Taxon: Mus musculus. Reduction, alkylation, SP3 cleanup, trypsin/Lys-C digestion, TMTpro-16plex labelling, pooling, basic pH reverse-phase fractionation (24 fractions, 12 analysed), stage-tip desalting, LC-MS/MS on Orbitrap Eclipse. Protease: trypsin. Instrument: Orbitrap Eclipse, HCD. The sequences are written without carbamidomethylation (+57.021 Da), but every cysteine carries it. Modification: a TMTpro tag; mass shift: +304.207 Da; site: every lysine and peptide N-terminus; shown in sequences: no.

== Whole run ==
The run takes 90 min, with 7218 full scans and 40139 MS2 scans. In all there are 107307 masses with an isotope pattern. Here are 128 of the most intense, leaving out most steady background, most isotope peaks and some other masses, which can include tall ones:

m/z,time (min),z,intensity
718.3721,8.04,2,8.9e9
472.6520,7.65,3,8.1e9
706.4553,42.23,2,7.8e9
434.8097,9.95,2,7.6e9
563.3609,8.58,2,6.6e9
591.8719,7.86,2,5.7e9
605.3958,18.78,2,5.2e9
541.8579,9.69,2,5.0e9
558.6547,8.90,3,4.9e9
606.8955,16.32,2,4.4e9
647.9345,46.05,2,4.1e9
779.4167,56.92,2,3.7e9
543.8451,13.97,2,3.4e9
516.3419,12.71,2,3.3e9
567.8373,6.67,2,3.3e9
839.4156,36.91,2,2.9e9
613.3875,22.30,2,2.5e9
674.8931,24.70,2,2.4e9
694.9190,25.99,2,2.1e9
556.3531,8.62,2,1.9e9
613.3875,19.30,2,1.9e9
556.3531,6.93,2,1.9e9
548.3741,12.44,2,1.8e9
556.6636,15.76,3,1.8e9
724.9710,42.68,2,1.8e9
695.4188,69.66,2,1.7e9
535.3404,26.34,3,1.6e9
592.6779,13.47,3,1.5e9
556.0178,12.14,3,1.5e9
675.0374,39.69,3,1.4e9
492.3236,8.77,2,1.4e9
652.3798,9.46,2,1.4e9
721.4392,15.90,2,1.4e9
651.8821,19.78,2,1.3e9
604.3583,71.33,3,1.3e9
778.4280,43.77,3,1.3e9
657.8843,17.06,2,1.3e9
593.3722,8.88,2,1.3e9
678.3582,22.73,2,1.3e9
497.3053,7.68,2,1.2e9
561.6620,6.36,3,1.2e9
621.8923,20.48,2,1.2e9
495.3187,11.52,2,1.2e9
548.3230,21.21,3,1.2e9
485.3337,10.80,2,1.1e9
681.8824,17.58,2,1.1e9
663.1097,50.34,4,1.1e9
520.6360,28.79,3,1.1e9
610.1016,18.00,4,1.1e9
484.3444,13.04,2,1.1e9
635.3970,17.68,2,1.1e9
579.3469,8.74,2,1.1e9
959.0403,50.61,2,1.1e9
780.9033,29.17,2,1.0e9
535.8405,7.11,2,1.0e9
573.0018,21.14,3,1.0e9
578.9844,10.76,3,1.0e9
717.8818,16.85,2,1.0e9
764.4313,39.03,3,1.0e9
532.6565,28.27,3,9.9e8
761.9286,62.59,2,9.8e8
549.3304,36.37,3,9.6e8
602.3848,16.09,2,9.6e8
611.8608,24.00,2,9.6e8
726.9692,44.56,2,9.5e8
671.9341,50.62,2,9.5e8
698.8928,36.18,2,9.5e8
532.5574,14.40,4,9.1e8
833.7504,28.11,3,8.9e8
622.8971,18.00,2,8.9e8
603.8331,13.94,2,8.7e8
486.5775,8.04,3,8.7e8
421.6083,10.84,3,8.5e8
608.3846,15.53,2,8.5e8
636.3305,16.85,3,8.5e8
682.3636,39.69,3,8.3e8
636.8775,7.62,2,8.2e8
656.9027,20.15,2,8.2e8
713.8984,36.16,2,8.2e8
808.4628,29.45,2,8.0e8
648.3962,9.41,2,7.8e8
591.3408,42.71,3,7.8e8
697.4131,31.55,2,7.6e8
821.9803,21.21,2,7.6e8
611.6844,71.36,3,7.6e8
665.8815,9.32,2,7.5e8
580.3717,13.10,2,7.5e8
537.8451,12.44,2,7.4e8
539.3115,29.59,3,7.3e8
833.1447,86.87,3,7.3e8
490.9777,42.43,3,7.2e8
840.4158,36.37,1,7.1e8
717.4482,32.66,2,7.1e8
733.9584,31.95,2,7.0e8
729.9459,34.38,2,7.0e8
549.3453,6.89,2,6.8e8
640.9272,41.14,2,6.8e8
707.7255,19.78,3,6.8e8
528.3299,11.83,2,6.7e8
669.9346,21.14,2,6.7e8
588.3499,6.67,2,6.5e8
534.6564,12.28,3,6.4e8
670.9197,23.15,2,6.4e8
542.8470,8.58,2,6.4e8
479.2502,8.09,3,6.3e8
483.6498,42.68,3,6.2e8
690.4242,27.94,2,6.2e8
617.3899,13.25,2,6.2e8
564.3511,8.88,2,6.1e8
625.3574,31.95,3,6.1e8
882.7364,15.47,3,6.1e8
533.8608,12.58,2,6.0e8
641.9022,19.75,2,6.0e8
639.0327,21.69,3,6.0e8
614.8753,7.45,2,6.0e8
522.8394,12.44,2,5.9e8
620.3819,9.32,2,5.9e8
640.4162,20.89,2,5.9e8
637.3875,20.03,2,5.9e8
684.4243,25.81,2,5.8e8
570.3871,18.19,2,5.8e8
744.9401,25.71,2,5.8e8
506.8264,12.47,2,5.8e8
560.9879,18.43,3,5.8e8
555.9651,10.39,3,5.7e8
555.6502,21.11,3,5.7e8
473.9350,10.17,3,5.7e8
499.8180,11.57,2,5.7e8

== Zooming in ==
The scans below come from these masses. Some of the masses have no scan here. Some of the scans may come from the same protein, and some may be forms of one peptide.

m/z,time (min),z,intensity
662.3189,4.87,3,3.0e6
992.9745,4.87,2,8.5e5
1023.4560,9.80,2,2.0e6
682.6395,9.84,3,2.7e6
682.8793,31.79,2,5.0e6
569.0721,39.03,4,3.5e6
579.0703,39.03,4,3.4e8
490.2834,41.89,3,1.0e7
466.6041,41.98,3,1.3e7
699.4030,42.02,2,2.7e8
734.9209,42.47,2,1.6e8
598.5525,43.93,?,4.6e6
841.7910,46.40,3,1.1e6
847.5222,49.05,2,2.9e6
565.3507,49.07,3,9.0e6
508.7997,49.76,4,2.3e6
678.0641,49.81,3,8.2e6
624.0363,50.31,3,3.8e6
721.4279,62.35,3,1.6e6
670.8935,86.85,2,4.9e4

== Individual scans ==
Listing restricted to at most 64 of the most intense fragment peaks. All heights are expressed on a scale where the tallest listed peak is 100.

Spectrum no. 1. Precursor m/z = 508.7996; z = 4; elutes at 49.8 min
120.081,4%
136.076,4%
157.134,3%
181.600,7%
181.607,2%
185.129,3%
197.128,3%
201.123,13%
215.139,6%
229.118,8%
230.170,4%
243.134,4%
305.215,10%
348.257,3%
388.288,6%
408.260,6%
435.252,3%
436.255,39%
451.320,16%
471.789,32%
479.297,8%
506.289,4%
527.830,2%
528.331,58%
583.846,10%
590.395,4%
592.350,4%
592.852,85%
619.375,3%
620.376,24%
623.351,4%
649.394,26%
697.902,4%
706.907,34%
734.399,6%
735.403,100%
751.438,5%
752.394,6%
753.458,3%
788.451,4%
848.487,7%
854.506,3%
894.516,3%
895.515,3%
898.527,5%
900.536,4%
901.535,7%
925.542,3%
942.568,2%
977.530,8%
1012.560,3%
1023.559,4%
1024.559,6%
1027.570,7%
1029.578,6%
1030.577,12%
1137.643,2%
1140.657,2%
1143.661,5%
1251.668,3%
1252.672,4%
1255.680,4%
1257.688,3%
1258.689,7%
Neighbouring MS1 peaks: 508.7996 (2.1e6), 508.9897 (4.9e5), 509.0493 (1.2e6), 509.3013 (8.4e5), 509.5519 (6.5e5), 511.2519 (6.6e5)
Peak annotations: 136.076 (Imm-Y); 157.134 (internal AL-CO); 185.129 (internal AL); 201.123 (internal LD-CO); 215.139 (internal IE-CO); 229.118 (internal LD); 243.134 (internal IE); 305.215 (cleaved tag); 408.260 (a1); 436.255 (b1); 451.320 (y1); 471.789 (y5^2); 479.297 (a2); 528.331 (y6^2); 583.846 (y7-H2O^2); 590.395 (y2-NH3); 592.852 (y7^2); 620.376 (b3); 649.394 (y8^2); 697.902 (y9-H2O^2); 706.907 (y9^2); 735.403 (b4); 753.458 (y3-NH3); 848.487 (b5); 854.506 (y4-NH3); 925.542 (y5-NH3); 942.568 (y5); 977.530 (b6)
Proposed sequence: MALDIEIATYRK (0.99)
Protein: Vimentin (Vim, P20152) (or a close relative)

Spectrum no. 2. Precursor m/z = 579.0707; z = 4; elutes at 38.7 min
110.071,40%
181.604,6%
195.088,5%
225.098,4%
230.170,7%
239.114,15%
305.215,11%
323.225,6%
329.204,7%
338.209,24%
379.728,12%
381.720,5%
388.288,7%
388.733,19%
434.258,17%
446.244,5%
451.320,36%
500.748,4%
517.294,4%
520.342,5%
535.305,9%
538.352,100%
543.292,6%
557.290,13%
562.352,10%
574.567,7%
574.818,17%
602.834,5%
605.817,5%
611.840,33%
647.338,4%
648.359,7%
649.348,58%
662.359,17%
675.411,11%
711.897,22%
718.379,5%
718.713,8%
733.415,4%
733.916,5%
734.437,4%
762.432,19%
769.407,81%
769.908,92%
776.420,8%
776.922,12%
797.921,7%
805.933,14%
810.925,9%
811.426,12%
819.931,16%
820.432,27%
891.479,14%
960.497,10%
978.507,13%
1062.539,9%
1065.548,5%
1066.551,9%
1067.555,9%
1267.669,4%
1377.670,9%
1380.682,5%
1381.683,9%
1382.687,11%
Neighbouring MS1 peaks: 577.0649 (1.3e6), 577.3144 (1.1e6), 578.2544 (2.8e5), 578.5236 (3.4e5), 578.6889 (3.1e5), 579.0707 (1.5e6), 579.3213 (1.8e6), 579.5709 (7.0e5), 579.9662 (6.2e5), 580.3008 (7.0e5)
Peak annotations: none
Proposed sequence: unknown

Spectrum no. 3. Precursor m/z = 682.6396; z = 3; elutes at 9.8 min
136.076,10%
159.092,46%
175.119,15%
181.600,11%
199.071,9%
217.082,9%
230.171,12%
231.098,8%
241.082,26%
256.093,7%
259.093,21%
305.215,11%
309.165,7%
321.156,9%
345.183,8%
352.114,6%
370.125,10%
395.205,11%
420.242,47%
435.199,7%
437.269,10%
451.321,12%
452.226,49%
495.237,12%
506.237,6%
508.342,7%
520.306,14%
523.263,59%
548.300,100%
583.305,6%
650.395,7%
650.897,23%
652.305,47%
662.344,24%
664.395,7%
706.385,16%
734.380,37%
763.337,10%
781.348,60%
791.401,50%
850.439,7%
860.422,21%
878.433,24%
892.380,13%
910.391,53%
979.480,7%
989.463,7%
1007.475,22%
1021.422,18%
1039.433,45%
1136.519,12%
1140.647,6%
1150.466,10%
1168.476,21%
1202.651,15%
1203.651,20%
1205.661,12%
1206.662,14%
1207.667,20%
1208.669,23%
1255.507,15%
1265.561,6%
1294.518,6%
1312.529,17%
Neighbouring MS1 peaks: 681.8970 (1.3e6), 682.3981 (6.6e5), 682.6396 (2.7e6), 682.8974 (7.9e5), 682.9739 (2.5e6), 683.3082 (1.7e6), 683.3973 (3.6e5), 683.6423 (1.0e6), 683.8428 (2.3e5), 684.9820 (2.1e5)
Peak annotations: 136.076 (Imm-Y); 159.092 (Imm-W); 175.119 (y1); 199.071 (internal SE-H2O); 217.082 (internal SE); 231.098 (internal EE-CO); 241.082 (internal EE-H2O); 259.093 (internal EE); 305.215 (cleaved tag); 321.156 (y2-NH3); 395.205 (y3); 420.242 (b1); 435.199 (y4-NH3); 452.226 (y4); 506.237 (y5-NH3); 520.306 (a2); 523.263 (y5); 548.300 (b2); 652.305 (y6); 706.385 (a3); 734.380 (b3); 763.337 (y7-H2O); 781.348 (y7); 791.401 (b4); 850.439 (a5); 860.422 (b5-H2O); 878.433 (b5); 892.380 (y8-H2O); 910.391 (y8); 979.480 (a6); 989.463 (b6-H2O); 1007.475 (b6); 1021.422 (y9-H2O); 1039.433 (y9); 1136.519 (b7); 1150.466 (y10-H2O); 1168.476 (y10); 1255.507 (y11); 1265.561 (b8); 1294.518 (y12-H2O); 1312.529 (y12)
Proposed sequence: DQWGSEEEEEAGGYR (0.99)
Protein: Cdc42 effector protein 4 (Cdc42ep4, Q9JM96)

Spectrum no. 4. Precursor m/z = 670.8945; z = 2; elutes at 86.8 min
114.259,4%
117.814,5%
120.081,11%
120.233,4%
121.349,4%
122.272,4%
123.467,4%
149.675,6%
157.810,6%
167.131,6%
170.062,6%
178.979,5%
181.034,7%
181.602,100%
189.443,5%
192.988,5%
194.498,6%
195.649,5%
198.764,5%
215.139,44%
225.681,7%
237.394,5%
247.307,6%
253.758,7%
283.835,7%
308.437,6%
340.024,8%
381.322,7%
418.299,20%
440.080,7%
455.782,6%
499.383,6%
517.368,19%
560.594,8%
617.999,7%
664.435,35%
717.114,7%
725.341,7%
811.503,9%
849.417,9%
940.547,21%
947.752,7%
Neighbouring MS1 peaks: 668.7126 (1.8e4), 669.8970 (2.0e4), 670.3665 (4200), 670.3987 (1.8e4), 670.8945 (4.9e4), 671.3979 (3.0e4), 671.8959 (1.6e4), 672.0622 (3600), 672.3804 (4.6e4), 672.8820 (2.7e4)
Peak annotations: 120.081 (Imm-F); 215.139 (y2); 418.299 (b1); 517.368 (b2); 664.435 (b3); 811.503 (b4); 940.547 (b5)
Proposed sequence: LVFFEVSPV (0.99)
Protein: Prolyl 3-hydroxylase OGFOD1 (Ogfod1, Q3U0K8)

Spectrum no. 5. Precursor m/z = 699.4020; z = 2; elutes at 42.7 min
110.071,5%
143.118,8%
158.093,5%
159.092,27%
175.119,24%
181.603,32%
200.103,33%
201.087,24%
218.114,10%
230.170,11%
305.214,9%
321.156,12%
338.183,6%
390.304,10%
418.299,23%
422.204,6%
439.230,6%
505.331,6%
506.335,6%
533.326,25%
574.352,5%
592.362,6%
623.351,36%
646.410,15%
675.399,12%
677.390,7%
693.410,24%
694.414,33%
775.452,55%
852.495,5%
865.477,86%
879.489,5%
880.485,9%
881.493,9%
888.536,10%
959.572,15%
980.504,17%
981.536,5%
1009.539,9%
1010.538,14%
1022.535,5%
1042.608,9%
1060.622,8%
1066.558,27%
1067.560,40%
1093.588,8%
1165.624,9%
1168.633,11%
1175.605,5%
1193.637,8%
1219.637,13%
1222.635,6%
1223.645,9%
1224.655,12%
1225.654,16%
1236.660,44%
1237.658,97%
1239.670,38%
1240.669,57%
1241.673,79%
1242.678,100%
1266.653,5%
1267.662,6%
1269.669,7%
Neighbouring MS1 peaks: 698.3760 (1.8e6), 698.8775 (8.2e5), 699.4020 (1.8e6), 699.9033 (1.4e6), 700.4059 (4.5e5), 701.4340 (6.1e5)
Peak annotations: 158.093 (y1-NH3); 175.119 (y1); 305.214 (cleaved tag); 321.156 (y2-NH3); 338.183 (y2); 390.304 (a1); 418.299 (b1); 422.204 (y3-NH3); 439.230 (y3); 505.331 (a2); 533.326 (b2); 623.351 (y5); 646.410 (b3); 775.452 (b4); 865.477 (y7); 888.536 (b5); 959.572 (b6); 980.504 (y8); 1042.608 (b7-H2O); 1060.622 (b7)
Proposed sequence: LDIEIATYR (0.50); alternatively LDLEIATYR (0.50)
Leucine and isoleucine cannot be told apart here.
Protein: Vimentin (Vim, P20152) (or a close relative)

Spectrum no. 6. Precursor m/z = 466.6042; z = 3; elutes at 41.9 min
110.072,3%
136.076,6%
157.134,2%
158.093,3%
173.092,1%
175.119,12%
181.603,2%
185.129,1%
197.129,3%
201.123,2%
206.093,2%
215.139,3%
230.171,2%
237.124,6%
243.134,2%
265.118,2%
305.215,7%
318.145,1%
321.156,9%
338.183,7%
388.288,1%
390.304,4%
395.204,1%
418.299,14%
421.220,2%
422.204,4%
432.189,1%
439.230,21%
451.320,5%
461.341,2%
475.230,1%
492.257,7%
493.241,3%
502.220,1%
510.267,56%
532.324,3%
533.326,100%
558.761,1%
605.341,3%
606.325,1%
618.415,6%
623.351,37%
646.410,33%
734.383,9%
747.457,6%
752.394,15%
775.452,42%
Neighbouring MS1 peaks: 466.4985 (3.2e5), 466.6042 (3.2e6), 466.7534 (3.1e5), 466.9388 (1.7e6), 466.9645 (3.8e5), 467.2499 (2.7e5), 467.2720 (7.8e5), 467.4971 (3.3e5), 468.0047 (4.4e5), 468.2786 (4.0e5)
Peak annotations: 136.076 (Imm-Y); 157.134 (internal IA-CO); 158.093 (y1-NH3); 173.092 (internal AT); 175.119 (y1); 185.129 (internal IA); 215.139 (internal IE-CO); 237.124 (internal TY-CO); 243.134 (internal IE); 265.118 (internal TY); 305.215 (cleaved tag); 321.156 (y2-NH3); 338.183 (y2); 390.304 (a1); 418.299 (b1); 421.220 (y3-H2O); 422.204 (y3-NH3); 439.230 (y3); 492.257 (y4-H2O); 493.241 (y4-NH3); 510.267 (y4); 533.326 (b2); 605.341 (y5-H2O); 606.325 (y5-NH3); 618.415 (a3); 623.351 (y5); 646.410 (b3); 734.383 (y6-H2O); 747.457 (a4); 752.394 (y6); 775.452 (b4)
Proposed sequence: LDIEIATYR (0.50); alternatively LDLEIATYR (0.50)
Leucine and isoleucine cannot be told apart here.
Protein: Vimentin (Vim, P20152) (or a close relative)

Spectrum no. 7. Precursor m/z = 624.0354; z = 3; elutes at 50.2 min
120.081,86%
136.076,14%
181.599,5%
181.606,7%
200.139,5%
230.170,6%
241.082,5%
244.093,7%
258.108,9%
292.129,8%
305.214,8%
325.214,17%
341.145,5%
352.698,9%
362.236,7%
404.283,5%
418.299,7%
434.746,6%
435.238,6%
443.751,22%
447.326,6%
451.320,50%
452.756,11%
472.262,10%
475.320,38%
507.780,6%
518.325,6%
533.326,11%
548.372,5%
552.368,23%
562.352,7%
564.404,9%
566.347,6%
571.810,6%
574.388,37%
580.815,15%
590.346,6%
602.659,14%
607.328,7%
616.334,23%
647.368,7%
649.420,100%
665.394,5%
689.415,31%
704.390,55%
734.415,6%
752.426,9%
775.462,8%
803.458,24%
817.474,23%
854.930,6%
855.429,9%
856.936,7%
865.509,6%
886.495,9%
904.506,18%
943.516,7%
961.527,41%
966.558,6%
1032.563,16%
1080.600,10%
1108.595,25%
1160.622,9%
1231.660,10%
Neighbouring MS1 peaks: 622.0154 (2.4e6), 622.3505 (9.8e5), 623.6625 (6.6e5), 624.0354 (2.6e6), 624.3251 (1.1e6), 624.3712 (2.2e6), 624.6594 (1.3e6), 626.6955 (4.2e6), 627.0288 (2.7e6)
Peak annotations: 120.081 (Imm-F); 305.214 (cleaved tag); 325.214 (y3^2); 418.299 (b1); 451.320 (y1); 533.326 (b2); 552.368 (y2); 647.368 (b3); 649.420 (y3); 704.390 (b4); 775.462 (a5); 803.458 (b5); 886.495 (b6-H2O); 904.506 (b6); 943.516 (b7-H2O); 961.527 (b7); 1080.600 (a8); 1108.595 (b8)
Proposed sequence: LDNGVTGFIPTK (0.99)
Protein: Transcription elongation factor SPT6 (Supt6h, Q62383)

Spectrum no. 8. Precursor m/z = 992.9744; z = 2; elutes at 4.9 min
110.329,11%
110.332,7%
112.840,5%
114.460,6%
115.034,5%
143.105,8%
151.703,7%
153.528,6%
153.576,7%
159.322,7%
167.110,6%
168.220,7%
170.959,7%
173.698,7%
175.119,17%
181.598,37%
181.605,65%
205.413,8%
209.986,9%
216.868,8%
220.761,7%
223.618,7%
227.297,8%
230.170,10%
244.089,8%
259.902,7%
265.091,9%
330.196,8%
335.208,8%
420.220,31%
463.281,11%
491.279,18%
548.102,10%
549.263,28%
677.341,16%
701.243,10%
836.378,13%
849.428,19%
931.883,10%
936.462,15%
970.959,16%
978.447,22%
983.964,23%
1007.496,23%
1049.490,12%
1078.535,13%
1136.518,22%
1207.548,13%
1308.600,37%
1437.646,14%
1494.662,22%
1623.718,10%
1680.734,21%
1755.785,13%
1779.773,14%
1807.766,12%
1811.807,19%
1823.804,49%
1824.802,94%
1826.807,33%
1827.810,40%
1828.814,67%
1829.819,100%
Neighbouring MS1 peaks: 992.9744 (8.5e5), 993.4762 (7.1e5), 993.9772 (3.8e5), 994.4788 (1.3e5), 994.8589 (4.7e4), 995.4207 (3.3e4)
Peak annotations: 175.119 (y1); 420.220 (y4); 463.281 (a2); 491.279 (b2); 549.263 (y5); 677.341 (b4); 836.378 (y8); 849.428 (b6); 936.462 (b7); 978.447 (y10); 983.964 (prec-H2O^2); 1007.496 (b8); 1049.490 (y11); 1078.535 (b9); 1136.518 (y12); 1207.548 (y13); 1308.600 (y14); 1437.646 (y15); 1494.662 (y16); 1623.718 (y17)
Proposed sequence: GEGETASAAAGTEEGTSR (0.99)
Protein: Prolyl 3-hydroxylase OGFOD1 (Ogfod1, Q3U0K8)

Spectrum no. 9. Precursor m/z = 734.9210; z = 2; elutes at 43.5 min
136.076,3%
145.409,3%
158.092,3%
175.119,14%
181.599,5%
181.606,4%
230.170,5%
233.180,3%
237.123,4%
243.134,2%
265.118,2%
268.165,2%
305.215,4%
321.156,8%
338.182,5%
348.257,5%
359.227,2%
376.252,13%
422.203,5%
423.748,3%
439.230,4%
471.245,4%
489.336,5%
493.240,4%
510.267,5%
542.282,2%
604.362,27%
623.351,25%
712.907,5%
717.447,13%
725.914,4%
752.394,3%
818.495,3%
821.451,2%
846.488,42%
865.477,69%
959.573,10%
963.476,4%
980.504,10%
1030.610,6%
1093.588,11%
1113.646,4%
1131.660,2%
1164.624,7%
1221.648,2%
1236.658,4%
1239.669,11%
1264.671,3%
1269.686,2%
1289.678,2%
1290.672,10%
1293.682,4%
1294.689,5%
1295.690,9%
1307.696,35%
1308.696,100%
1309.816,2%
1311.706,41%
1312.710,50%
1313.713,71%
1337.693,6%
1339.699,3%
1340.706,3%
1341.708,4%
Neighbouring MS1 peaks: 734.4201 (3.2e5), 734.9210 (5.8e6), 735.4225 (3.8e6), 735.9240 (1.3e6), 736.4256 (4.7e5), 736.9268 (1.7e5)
Peak annotations: 136.076 (Imm-Y); 158.092 (y1-NH3); 175.119 (y1); 237.123 (internal TY-CO); 243.134 (internal IE); 265.118 (internal TY); 305.215 (cleaved tag); 321.156 (y2-NH3); 338.182 (y2); 348.257 (a1); 376.252 (b1); 422.203 (y3-NH3); 439.230 (y3); 471.245 (internal LDIE); 489.336 (b2); 493.240 (y4-NH3); 510.267 (y4); 604.362 (b3); 623.351 (y5); 717.447 (b4); 725.914 (prec-H2O^2); 752.394 (y6); 818.495 (a5); 846.488 (b5); 865.477 (y7); 959.573 (b6); 963.476 (y8-NH3); 980.504 (y8); 1030.610 (b7); 1093.588 (y9); 1113.646 (b8-H2O); 1131.660 (b8)
Proposed sequence: ALDIEIATYR (0.50); alternatively ALDLEIATYR (0.50)
Leucine and isoleucine cannot be told apart here.
Protein: Vimentin (Vim, P20152) (or a close relative)

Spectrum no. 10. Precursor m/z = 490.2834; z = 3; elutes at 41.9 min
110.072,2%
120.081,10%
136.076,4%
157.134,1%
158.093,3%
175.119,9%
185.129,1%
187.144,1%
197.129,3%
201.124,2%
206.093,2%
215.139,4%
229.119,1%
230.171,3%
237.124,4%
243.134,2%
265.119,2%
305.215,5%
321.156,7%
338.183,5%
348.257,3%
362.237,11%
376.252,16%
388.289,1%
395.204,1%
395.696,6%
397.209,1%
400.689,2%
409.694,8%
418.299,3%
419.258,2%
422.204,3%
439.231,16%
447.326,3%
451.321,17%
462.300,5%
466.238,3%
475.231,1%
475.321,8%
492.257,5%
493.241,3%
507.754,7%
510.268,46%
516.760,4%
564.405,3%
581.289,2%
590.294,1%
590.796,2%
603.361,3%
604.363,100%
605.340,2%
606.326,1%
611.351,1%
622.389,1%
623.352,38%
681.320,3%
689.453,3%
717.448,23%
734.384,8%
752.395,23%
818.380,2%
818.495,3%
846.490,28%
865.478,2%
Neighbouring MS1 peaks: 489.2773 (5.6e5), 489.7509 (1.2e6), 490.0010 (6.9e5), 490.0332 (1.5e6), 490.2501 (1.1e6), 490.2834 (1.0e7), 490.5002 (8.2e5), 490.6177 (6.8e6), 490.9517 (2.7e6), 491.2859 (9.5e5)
Peak annotations: 136.076 (Imm-Y); 157.134 (internal IA-CO); 158.093 (y1-NH3); 175.119 (y1); 185.129 (internal IA); 201.124 (internal LD-CO); 215.139 (internal IE-CO); 229.119 (internal LD); 237.124 (internal TY-CO); 243.134 (internal IE); 265.119 (internal TY); 305.215 (cleaved tag); 321.156 (y2-NH3); 338.183 (y2); 348.257 (a1); 376.252 (b1); 422.204 (y3-NH3); 439.231 (y3); 492.257 (y4-H2O); 493.241 (y4-NH3); 510.268 (y4); 604.363 (b3); 605.340 (y5-H2O); 606.326 (y5-NH3); 623.352 (y5); 689.453 (a4); 717.448 (b4); 734.384 (y6-H2O); 752.395 (y6); 818.495 (a5); 846.490 (b5); 865.478 (y7)
Proposed sequence: ALDIEIATYR (0.50); alternatively ALDLEIATYR (0.50)
Leucine and isoleucine cannot be told apart here.
Protein: Vimentin (Vim, P20152) (or a close relative)

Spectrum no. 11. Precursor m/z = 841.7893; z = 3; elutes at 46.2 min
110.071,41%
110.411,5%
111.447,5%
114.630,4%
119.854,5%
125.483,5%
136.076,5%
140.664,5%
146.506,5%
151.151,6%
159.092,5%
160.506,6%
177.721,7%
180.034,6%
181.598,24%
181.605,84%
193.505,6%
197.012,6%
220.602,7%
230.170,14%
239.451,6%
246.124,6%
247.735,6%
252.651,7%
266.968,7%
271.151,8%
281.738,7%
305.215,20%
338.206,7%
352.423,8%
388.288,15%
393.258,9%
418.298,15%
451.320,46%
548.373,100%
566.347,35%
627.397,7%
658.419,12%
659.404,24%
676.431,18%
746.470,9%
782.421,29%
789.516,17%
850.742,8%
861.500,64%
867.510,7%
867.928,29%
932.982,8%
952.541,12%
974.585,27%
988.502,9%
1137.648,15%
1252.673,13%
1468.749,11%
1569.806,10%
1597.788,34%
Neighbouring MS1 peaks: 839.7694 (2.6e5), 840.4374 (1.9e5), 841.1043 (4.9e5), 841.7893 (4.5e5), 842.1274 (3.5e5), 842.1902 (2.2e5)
Peak annotations: 110.071 (Imm-H); 136.076 (Imm-Y); 305.215 (cleaved tag); 418.298 (b1); 451.320 (y1); 548.373 (y2); 658.419 (y3-H2O); 659.404 (y3-NH3); 676.431 (y3); 746.470 (b5); 789.516 (y4); 861.500 (b6); 867.928 (b13^2); 974.585 (b7); 988.502 (b15^2); 1137.648 (b8); 1252.673 (b9); 1468.749 (b11); 1569.806 (a12); 1597.788 (b12)
Proposed sequence: LGGTLDLYDTDEHLQPK (0.99)
Protein: Prolyl 3-hydroxylase OGFOD1 (Ogfod1, Q3U0K8)

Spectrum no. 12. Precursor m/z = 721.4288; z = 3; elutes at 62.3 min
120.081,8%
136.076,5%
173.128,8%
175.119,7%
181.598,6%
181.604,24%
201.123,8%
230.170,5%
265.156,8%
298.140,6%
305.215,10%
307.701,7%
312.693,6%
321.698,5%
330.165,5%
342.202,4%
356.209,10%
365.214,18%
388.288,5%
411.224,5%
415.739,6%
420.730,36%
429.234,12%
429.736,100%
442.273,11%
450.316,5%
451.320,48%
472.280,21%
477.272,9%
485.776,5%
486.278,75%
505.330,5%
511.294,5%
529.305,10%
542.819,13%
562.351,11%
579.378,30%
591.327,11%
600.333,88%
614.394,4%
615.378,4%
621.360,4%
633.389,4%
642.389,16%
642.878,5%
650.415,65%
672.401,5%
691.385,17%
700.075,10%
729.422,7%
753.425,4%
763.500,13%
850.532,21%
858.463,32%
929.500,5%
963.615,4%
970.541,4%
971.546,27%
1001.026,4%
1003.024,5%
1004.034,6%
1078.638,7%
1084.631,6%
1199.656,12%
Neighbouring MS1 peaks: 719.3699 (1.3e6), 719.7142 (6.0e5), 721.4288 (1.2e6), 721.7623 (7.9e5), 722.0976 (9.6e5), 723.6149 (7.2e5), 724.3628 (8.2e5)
Peak annotations: 173.128 (internal SL-CO); 201.123 (internal SL); 265.156 (b2^2); 305.215 (cleaved tag); 312.693 (b3-H2O^2); 321.698 (b3^2); 330.165 (internal LSE); 342.202 (internal LID); 356.209 (b4-H2O^2); 365.214 (b4^2); 420.730 (b5-H2O^2); 429.234 (internal IDIS); 429.736 (b5^2); 442.273 (b1); 451.320 (y1); 477.272 (b6-H2O^2); 486.278 (b6^2); 511.294 (b2-H2O); 529.305 (b2); 542.819 (b7^2); 562.351 (y2-NH3); 579.378 (y2); 591.327 (b8-H2O^2); 600.333 (b8^2); 614.394 (a3); 633.389 (y3-NH3); 642.389 (b3); 650.415 (y3); 691.385 (b10-H2O^2); 729.422 (b4); 763.500 (y4); 850.532 (y5); 858.463 (b5); 963.615 (y6); 971.546 (b6); 1078.638 (y7); 1084.631 (b7); 1199.656 (b8)
Proposed sequence: HSLSELIDISIAQK (0.99)
Protein: Anaphase-promoting complex subunit 5 (Anapc5, Q8BTZ4)

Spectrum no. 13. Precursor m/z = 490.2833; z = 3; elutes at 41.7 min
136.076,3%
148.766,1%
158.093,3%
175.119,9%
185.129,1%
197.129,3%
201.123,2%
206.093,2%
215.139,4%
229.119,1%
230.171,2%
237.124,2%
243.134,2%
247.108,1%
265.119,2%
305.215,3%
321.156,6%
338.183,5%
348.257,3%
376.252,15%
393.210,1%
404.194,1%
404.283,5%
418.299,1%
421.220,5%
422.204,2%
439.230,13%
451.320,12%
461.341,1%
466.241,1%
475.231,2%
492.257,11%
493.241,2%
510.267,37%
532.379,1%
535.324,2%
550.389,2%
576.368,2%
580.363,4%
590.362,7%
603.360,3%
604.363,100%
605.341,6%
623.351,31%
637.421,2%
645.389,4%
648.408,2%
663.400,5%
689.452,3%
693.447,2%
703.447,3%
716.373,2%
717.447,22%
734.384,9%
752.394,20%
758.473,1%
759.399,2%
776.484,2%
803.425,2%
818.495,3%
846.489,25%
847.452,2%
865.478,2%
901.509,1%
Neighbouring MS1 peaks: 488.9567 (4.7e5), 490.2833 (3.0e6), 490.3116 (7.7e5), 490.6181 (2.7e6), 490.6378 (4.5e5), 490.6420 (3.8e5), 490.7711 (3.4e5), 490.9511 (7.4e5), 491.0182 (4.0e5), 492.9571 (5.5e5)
Peak annotations: 136.076 (Imm-Y); 158.093 (y1-NH3); 175.119 (y1); 185.129 (internal IA); 201.123 (internal LD-CO); 215.139 (internal IE-CO); 229.119 (internal LD); 237.124 (internal TY-CO); 243.134 (internal IE); 247.108 (internal TY-H2O); 265.119 (internal TY); 305.215 (cleaved tag); 321.156 (y2-NH3); 338.183 (y2); 348.257 (a1); 376.252 (b1); 421.220 (y3-H2O); 422.204 (y3-NH3); 439.230 (y3); 461.341 (a2); 492.257 (y4-H2O); 493.241 (y4-NH3); 510.267 (y4); 576.368 (a3); 604.363 (b3); 605.341 (y5-H2O); 623.351 (y5); 689.452 (a4); 717.447 (b4); 734.384 (y6-H2O); 752.394 (y6); 818.495 (a5); 846.489 (b5); 865.478 (y7)
Proposed sequence: ALDIEIATYR (0.50); alternatively ALDLEIATYR (0.50)
Leucine and isoleucine cannot be told apart here.
Protein: Vimentin (Vim, P20152) (or a close relative)

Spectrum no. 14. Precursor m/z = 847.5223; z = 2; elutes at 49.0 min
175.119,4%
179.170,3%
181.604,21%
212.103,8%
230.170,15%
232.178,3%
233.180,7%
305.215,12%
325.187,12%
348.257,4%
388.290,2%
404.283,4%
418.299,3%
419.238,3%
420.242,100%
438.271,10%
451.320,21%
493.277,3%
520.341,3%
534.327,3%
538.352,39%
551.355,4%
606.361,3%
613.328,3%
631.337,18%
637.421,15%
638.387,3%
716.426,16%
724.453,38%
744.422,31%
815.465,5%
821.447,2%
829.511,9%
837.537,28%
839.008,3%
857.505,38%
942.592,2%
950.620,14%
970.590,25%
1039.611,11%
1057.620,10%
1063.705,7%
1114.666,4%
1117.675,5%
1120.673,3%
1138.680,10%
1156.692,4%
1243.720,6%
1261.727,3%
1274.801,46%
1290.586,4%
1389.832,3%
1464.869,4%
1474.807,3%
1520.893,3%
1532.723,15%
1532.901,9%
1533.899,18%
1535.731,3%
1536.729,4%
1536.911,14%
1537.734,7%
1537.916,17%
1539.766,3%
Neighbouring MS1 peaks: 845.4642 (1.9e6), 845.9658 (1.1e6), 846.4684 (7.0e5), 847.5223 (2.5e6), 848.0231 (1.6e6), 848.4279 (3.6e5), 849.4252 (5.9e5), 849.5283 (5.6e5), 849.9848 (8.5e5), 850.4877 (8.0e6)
Peak annotations: 212.103 (internal PN); 305.215 (cleaved tag); 325.187 (internal PNL); 420.242 (b1); 438.271 (internal PNLL); 451.320 (y1); 520.341 (y2-H2O); 538.352 (y2); 551.355 (internal PNLLL); 613.328 (b3-H2O); 631.337 (b3); 637.421 (y3); 638.387 (internal PNLLLS); 716.426 (a4); 724.453 (y4); 744.422 (b4); 829.511 (a5); 837.537 (y5); 839.008 (prec-NH3^2); 857.505 (b5); 942.592 (a6); 950.620 (y6); 970.590 (b6); 1039.611 (b7-H2O); 1057.620 (b7); 1063.705 (y7); 1138.680 (b8-H2O); 1156.692 (b8); 1243.720 (b9); 1274.801 (y9)
Proposed sequence: DPNLLLSVSK (0.99)
Protein: Polycomb protein EED (Eed, Q921E6)

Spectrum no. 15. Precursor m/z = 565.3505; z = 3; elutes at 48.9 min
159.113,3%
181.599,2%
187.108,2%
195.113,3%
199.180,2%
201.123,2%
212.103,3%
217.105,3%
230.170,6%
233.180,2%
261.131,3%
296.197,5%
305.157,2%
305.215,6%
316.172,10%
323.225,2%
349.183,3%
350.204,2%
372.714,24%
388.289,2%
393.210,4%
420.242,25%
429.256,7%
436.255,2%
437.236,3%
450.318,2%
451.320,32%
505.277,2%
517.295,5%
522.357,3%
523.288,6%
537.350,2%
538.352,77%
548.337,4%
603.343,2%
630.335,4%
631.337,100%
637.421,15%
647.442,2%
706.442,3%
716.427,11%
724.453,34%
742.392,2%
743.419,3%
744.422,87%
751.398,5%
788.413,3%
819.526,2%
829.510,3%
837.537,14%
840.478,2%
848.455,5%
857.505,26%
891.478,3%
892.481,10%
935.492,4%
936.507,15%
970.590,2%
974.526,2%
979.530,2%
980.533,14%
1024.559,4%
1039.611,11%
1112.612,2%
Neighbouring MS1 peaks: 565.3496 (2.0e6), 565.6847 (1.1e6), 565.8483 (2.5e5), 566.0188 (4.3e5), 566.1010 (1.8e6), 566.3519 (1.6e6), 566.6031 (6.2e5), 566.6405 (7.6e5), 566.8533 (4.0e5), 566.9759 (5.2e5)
Same neutral mass as scan 14, in a different charge state and at about the same time. The peaks in common include that scan's b4, b5, b6, y1, y2, y3, y4 and y5.
Peak annotations: 159.113 (internal SV-CO); 187.108 (internal SV); 201.123 (internal LS); 212.103 (internal PN); 305.215 (cleaved tag); 420.242 (b1); 451.320 (y1); 517.295 (b2); 538.352 (y2); 603.343 (a3); 631.337 (b3); 637.421 (y3); 706.442 (y4-H2O); 716.427 (a4); 724.453 (y4); 744.422 (b4); 819.526 (y5-H2O); 829.510 (a5); 837.537 (y5); 840.478 (b5-NH3); 857.505 (b5); 970.590 (b6); 1039.611 (b7-H2O)
Proposed sequence: DPNLLLSVSK (0.99)
Protein: Polycomb protein EED (Eed, Q921E6)

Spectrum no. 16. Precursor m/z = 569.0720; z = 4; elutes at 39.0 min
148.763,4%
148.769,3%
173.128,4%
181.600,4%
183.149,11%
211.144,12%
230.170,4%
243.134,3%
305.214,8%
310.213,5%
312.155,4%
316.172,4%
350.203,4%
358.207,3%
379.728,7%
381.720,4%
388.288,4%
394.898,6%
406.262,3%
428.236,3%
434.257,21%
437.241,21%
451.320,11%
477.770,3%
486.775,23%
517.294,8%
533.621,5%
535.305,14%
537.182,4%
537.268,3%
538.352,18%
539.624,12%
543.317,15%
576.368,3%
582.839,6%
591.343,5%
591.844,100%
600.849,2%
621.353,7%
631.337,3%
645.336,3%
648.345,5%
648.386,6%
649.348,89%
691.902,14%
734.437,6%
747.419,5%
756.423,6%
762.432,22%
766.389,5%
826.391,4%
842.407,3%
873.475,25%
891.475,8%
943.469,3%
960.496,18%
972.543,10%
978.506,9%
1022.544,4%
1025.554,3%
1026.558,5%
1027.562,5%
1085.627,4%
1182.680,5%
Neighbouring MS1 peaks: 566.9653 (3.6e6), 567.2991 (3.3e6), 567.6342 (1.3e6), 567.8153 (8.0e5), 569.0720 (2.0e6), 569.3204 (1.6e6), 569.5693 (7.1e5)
Peak annotations: 183.149 (internal LP-CO); 211.144 (internal LP); 243.134 (internal LE); 305.214 (cleaved tag); 310.213 (internal PLV); 379.728 (y4^2); 394.898 (y8^3); 406.262 (a1); 428.236 (y5-H2O^2); 434.257 (b1); 437.241 (y5^2); 451.320 (y1); 477.770 (y6-H2O^2); 486.775 (y6^2); 517.294 (b2-H2O); 535.305 (b2); 538.352 (y2); 543.317 (y7^2); 582.839 (y8-H2O^2); 591.844 (y8^2); 621.353 (a3); 631.337 (b3-H2O); 645.336 (internal PLVDT(-18.01)H); 648.386 (y9^2); 649.348 (b3); 691.902 (y10^2); 734.437 (a4); 747.419 (y11-H2O^2); 756.423 (y11^2); 762.432 (b4); 873.475 (y5); 891.475 (b5); 960.496 (b6-H2O); 972.543 (y6); 978.506 (b6); 1085.627 (y7); 1182.680 (y8)
Proposed sequence: ETNLESLPLVDT(-18.01)HSK (0.85); alternatively another sequence or form (0.15)
Protein: Vimentin (Vim, P20152)

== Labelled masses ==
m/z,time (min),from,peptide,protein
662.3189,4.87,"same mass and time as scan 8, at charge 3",GEGETASAAAGTEEGTSR,Ogfod1
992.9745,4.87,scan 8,GEGETASAAAGTEEGTSR,Ogfod1
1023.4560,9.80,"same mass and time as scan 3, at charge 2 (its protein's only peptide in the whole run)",DQWGSEEEEEAGGYR,Cdc42ep4 (rests on one peptide)
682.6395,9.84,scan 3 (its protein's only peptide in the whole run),DQWGSEEEEEAGGYR,Cdc42ep4 (rests on one peptide)
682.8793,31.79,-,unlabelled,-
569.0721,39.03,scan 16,ETNLESLPLVDT(-18.01)HSK,Vim
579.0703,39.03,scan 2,unlabelled,-
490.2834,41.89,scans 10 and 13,ALDIEIATYR (I or L uncertain),Vim (or a close relative)
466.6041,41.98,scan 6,LDIEIATYR (I or L uncertain),Vim (or a close relative)
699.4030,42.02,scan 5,LDIEIATYR (I or L uncertain),Vim (or a close relative)
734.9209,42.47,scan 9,ALDIEIATYR (I or L uncertain),Vim (or a close relative)
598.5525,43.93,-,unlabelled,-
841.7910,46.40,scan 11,LGGTLDLYDTDEHLQPK,Ogfod1
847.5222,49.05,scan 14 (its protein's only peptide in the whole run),DPNLLLSVSK,Eed (rests on one peptide)
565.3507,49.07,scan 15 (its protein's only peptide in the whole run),DPNLLLSVSK,Eed (rests on one peptide)
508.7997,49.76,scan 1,MALDIEIATYRK,Vim (or a close relative)
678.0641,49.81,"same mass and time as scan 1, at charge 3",MALDIEIATYRK,Vim (or a close relative)
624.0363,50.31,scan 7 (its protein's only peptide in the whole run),LDNGVTGFIPTK,Supt6h (rests on one peptide)
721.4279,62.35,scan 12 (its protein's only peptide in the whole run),HSLSELIDISIAQK,Anapc5 (rests on one peptide)
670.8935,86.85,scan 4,LVFFEVSPV,Ogfod1

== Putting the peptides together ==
- Scans 1, 5, 6, 9, 10, 13 and 16: 4 peptides of Vimentin (Vim, P20152). These scans cover residues 391-402 and 425-439 of its 466 residues. 3 of the peptides could also come from a close relative.
- Scans 4, 8 and 11: 3 peptides of Prolyl 3-hydroxylase OGFOD1 (Ogfod1, Q3U0K8). These scans cover residues 178-194, 207-215 and 380-397 of its 545 residues.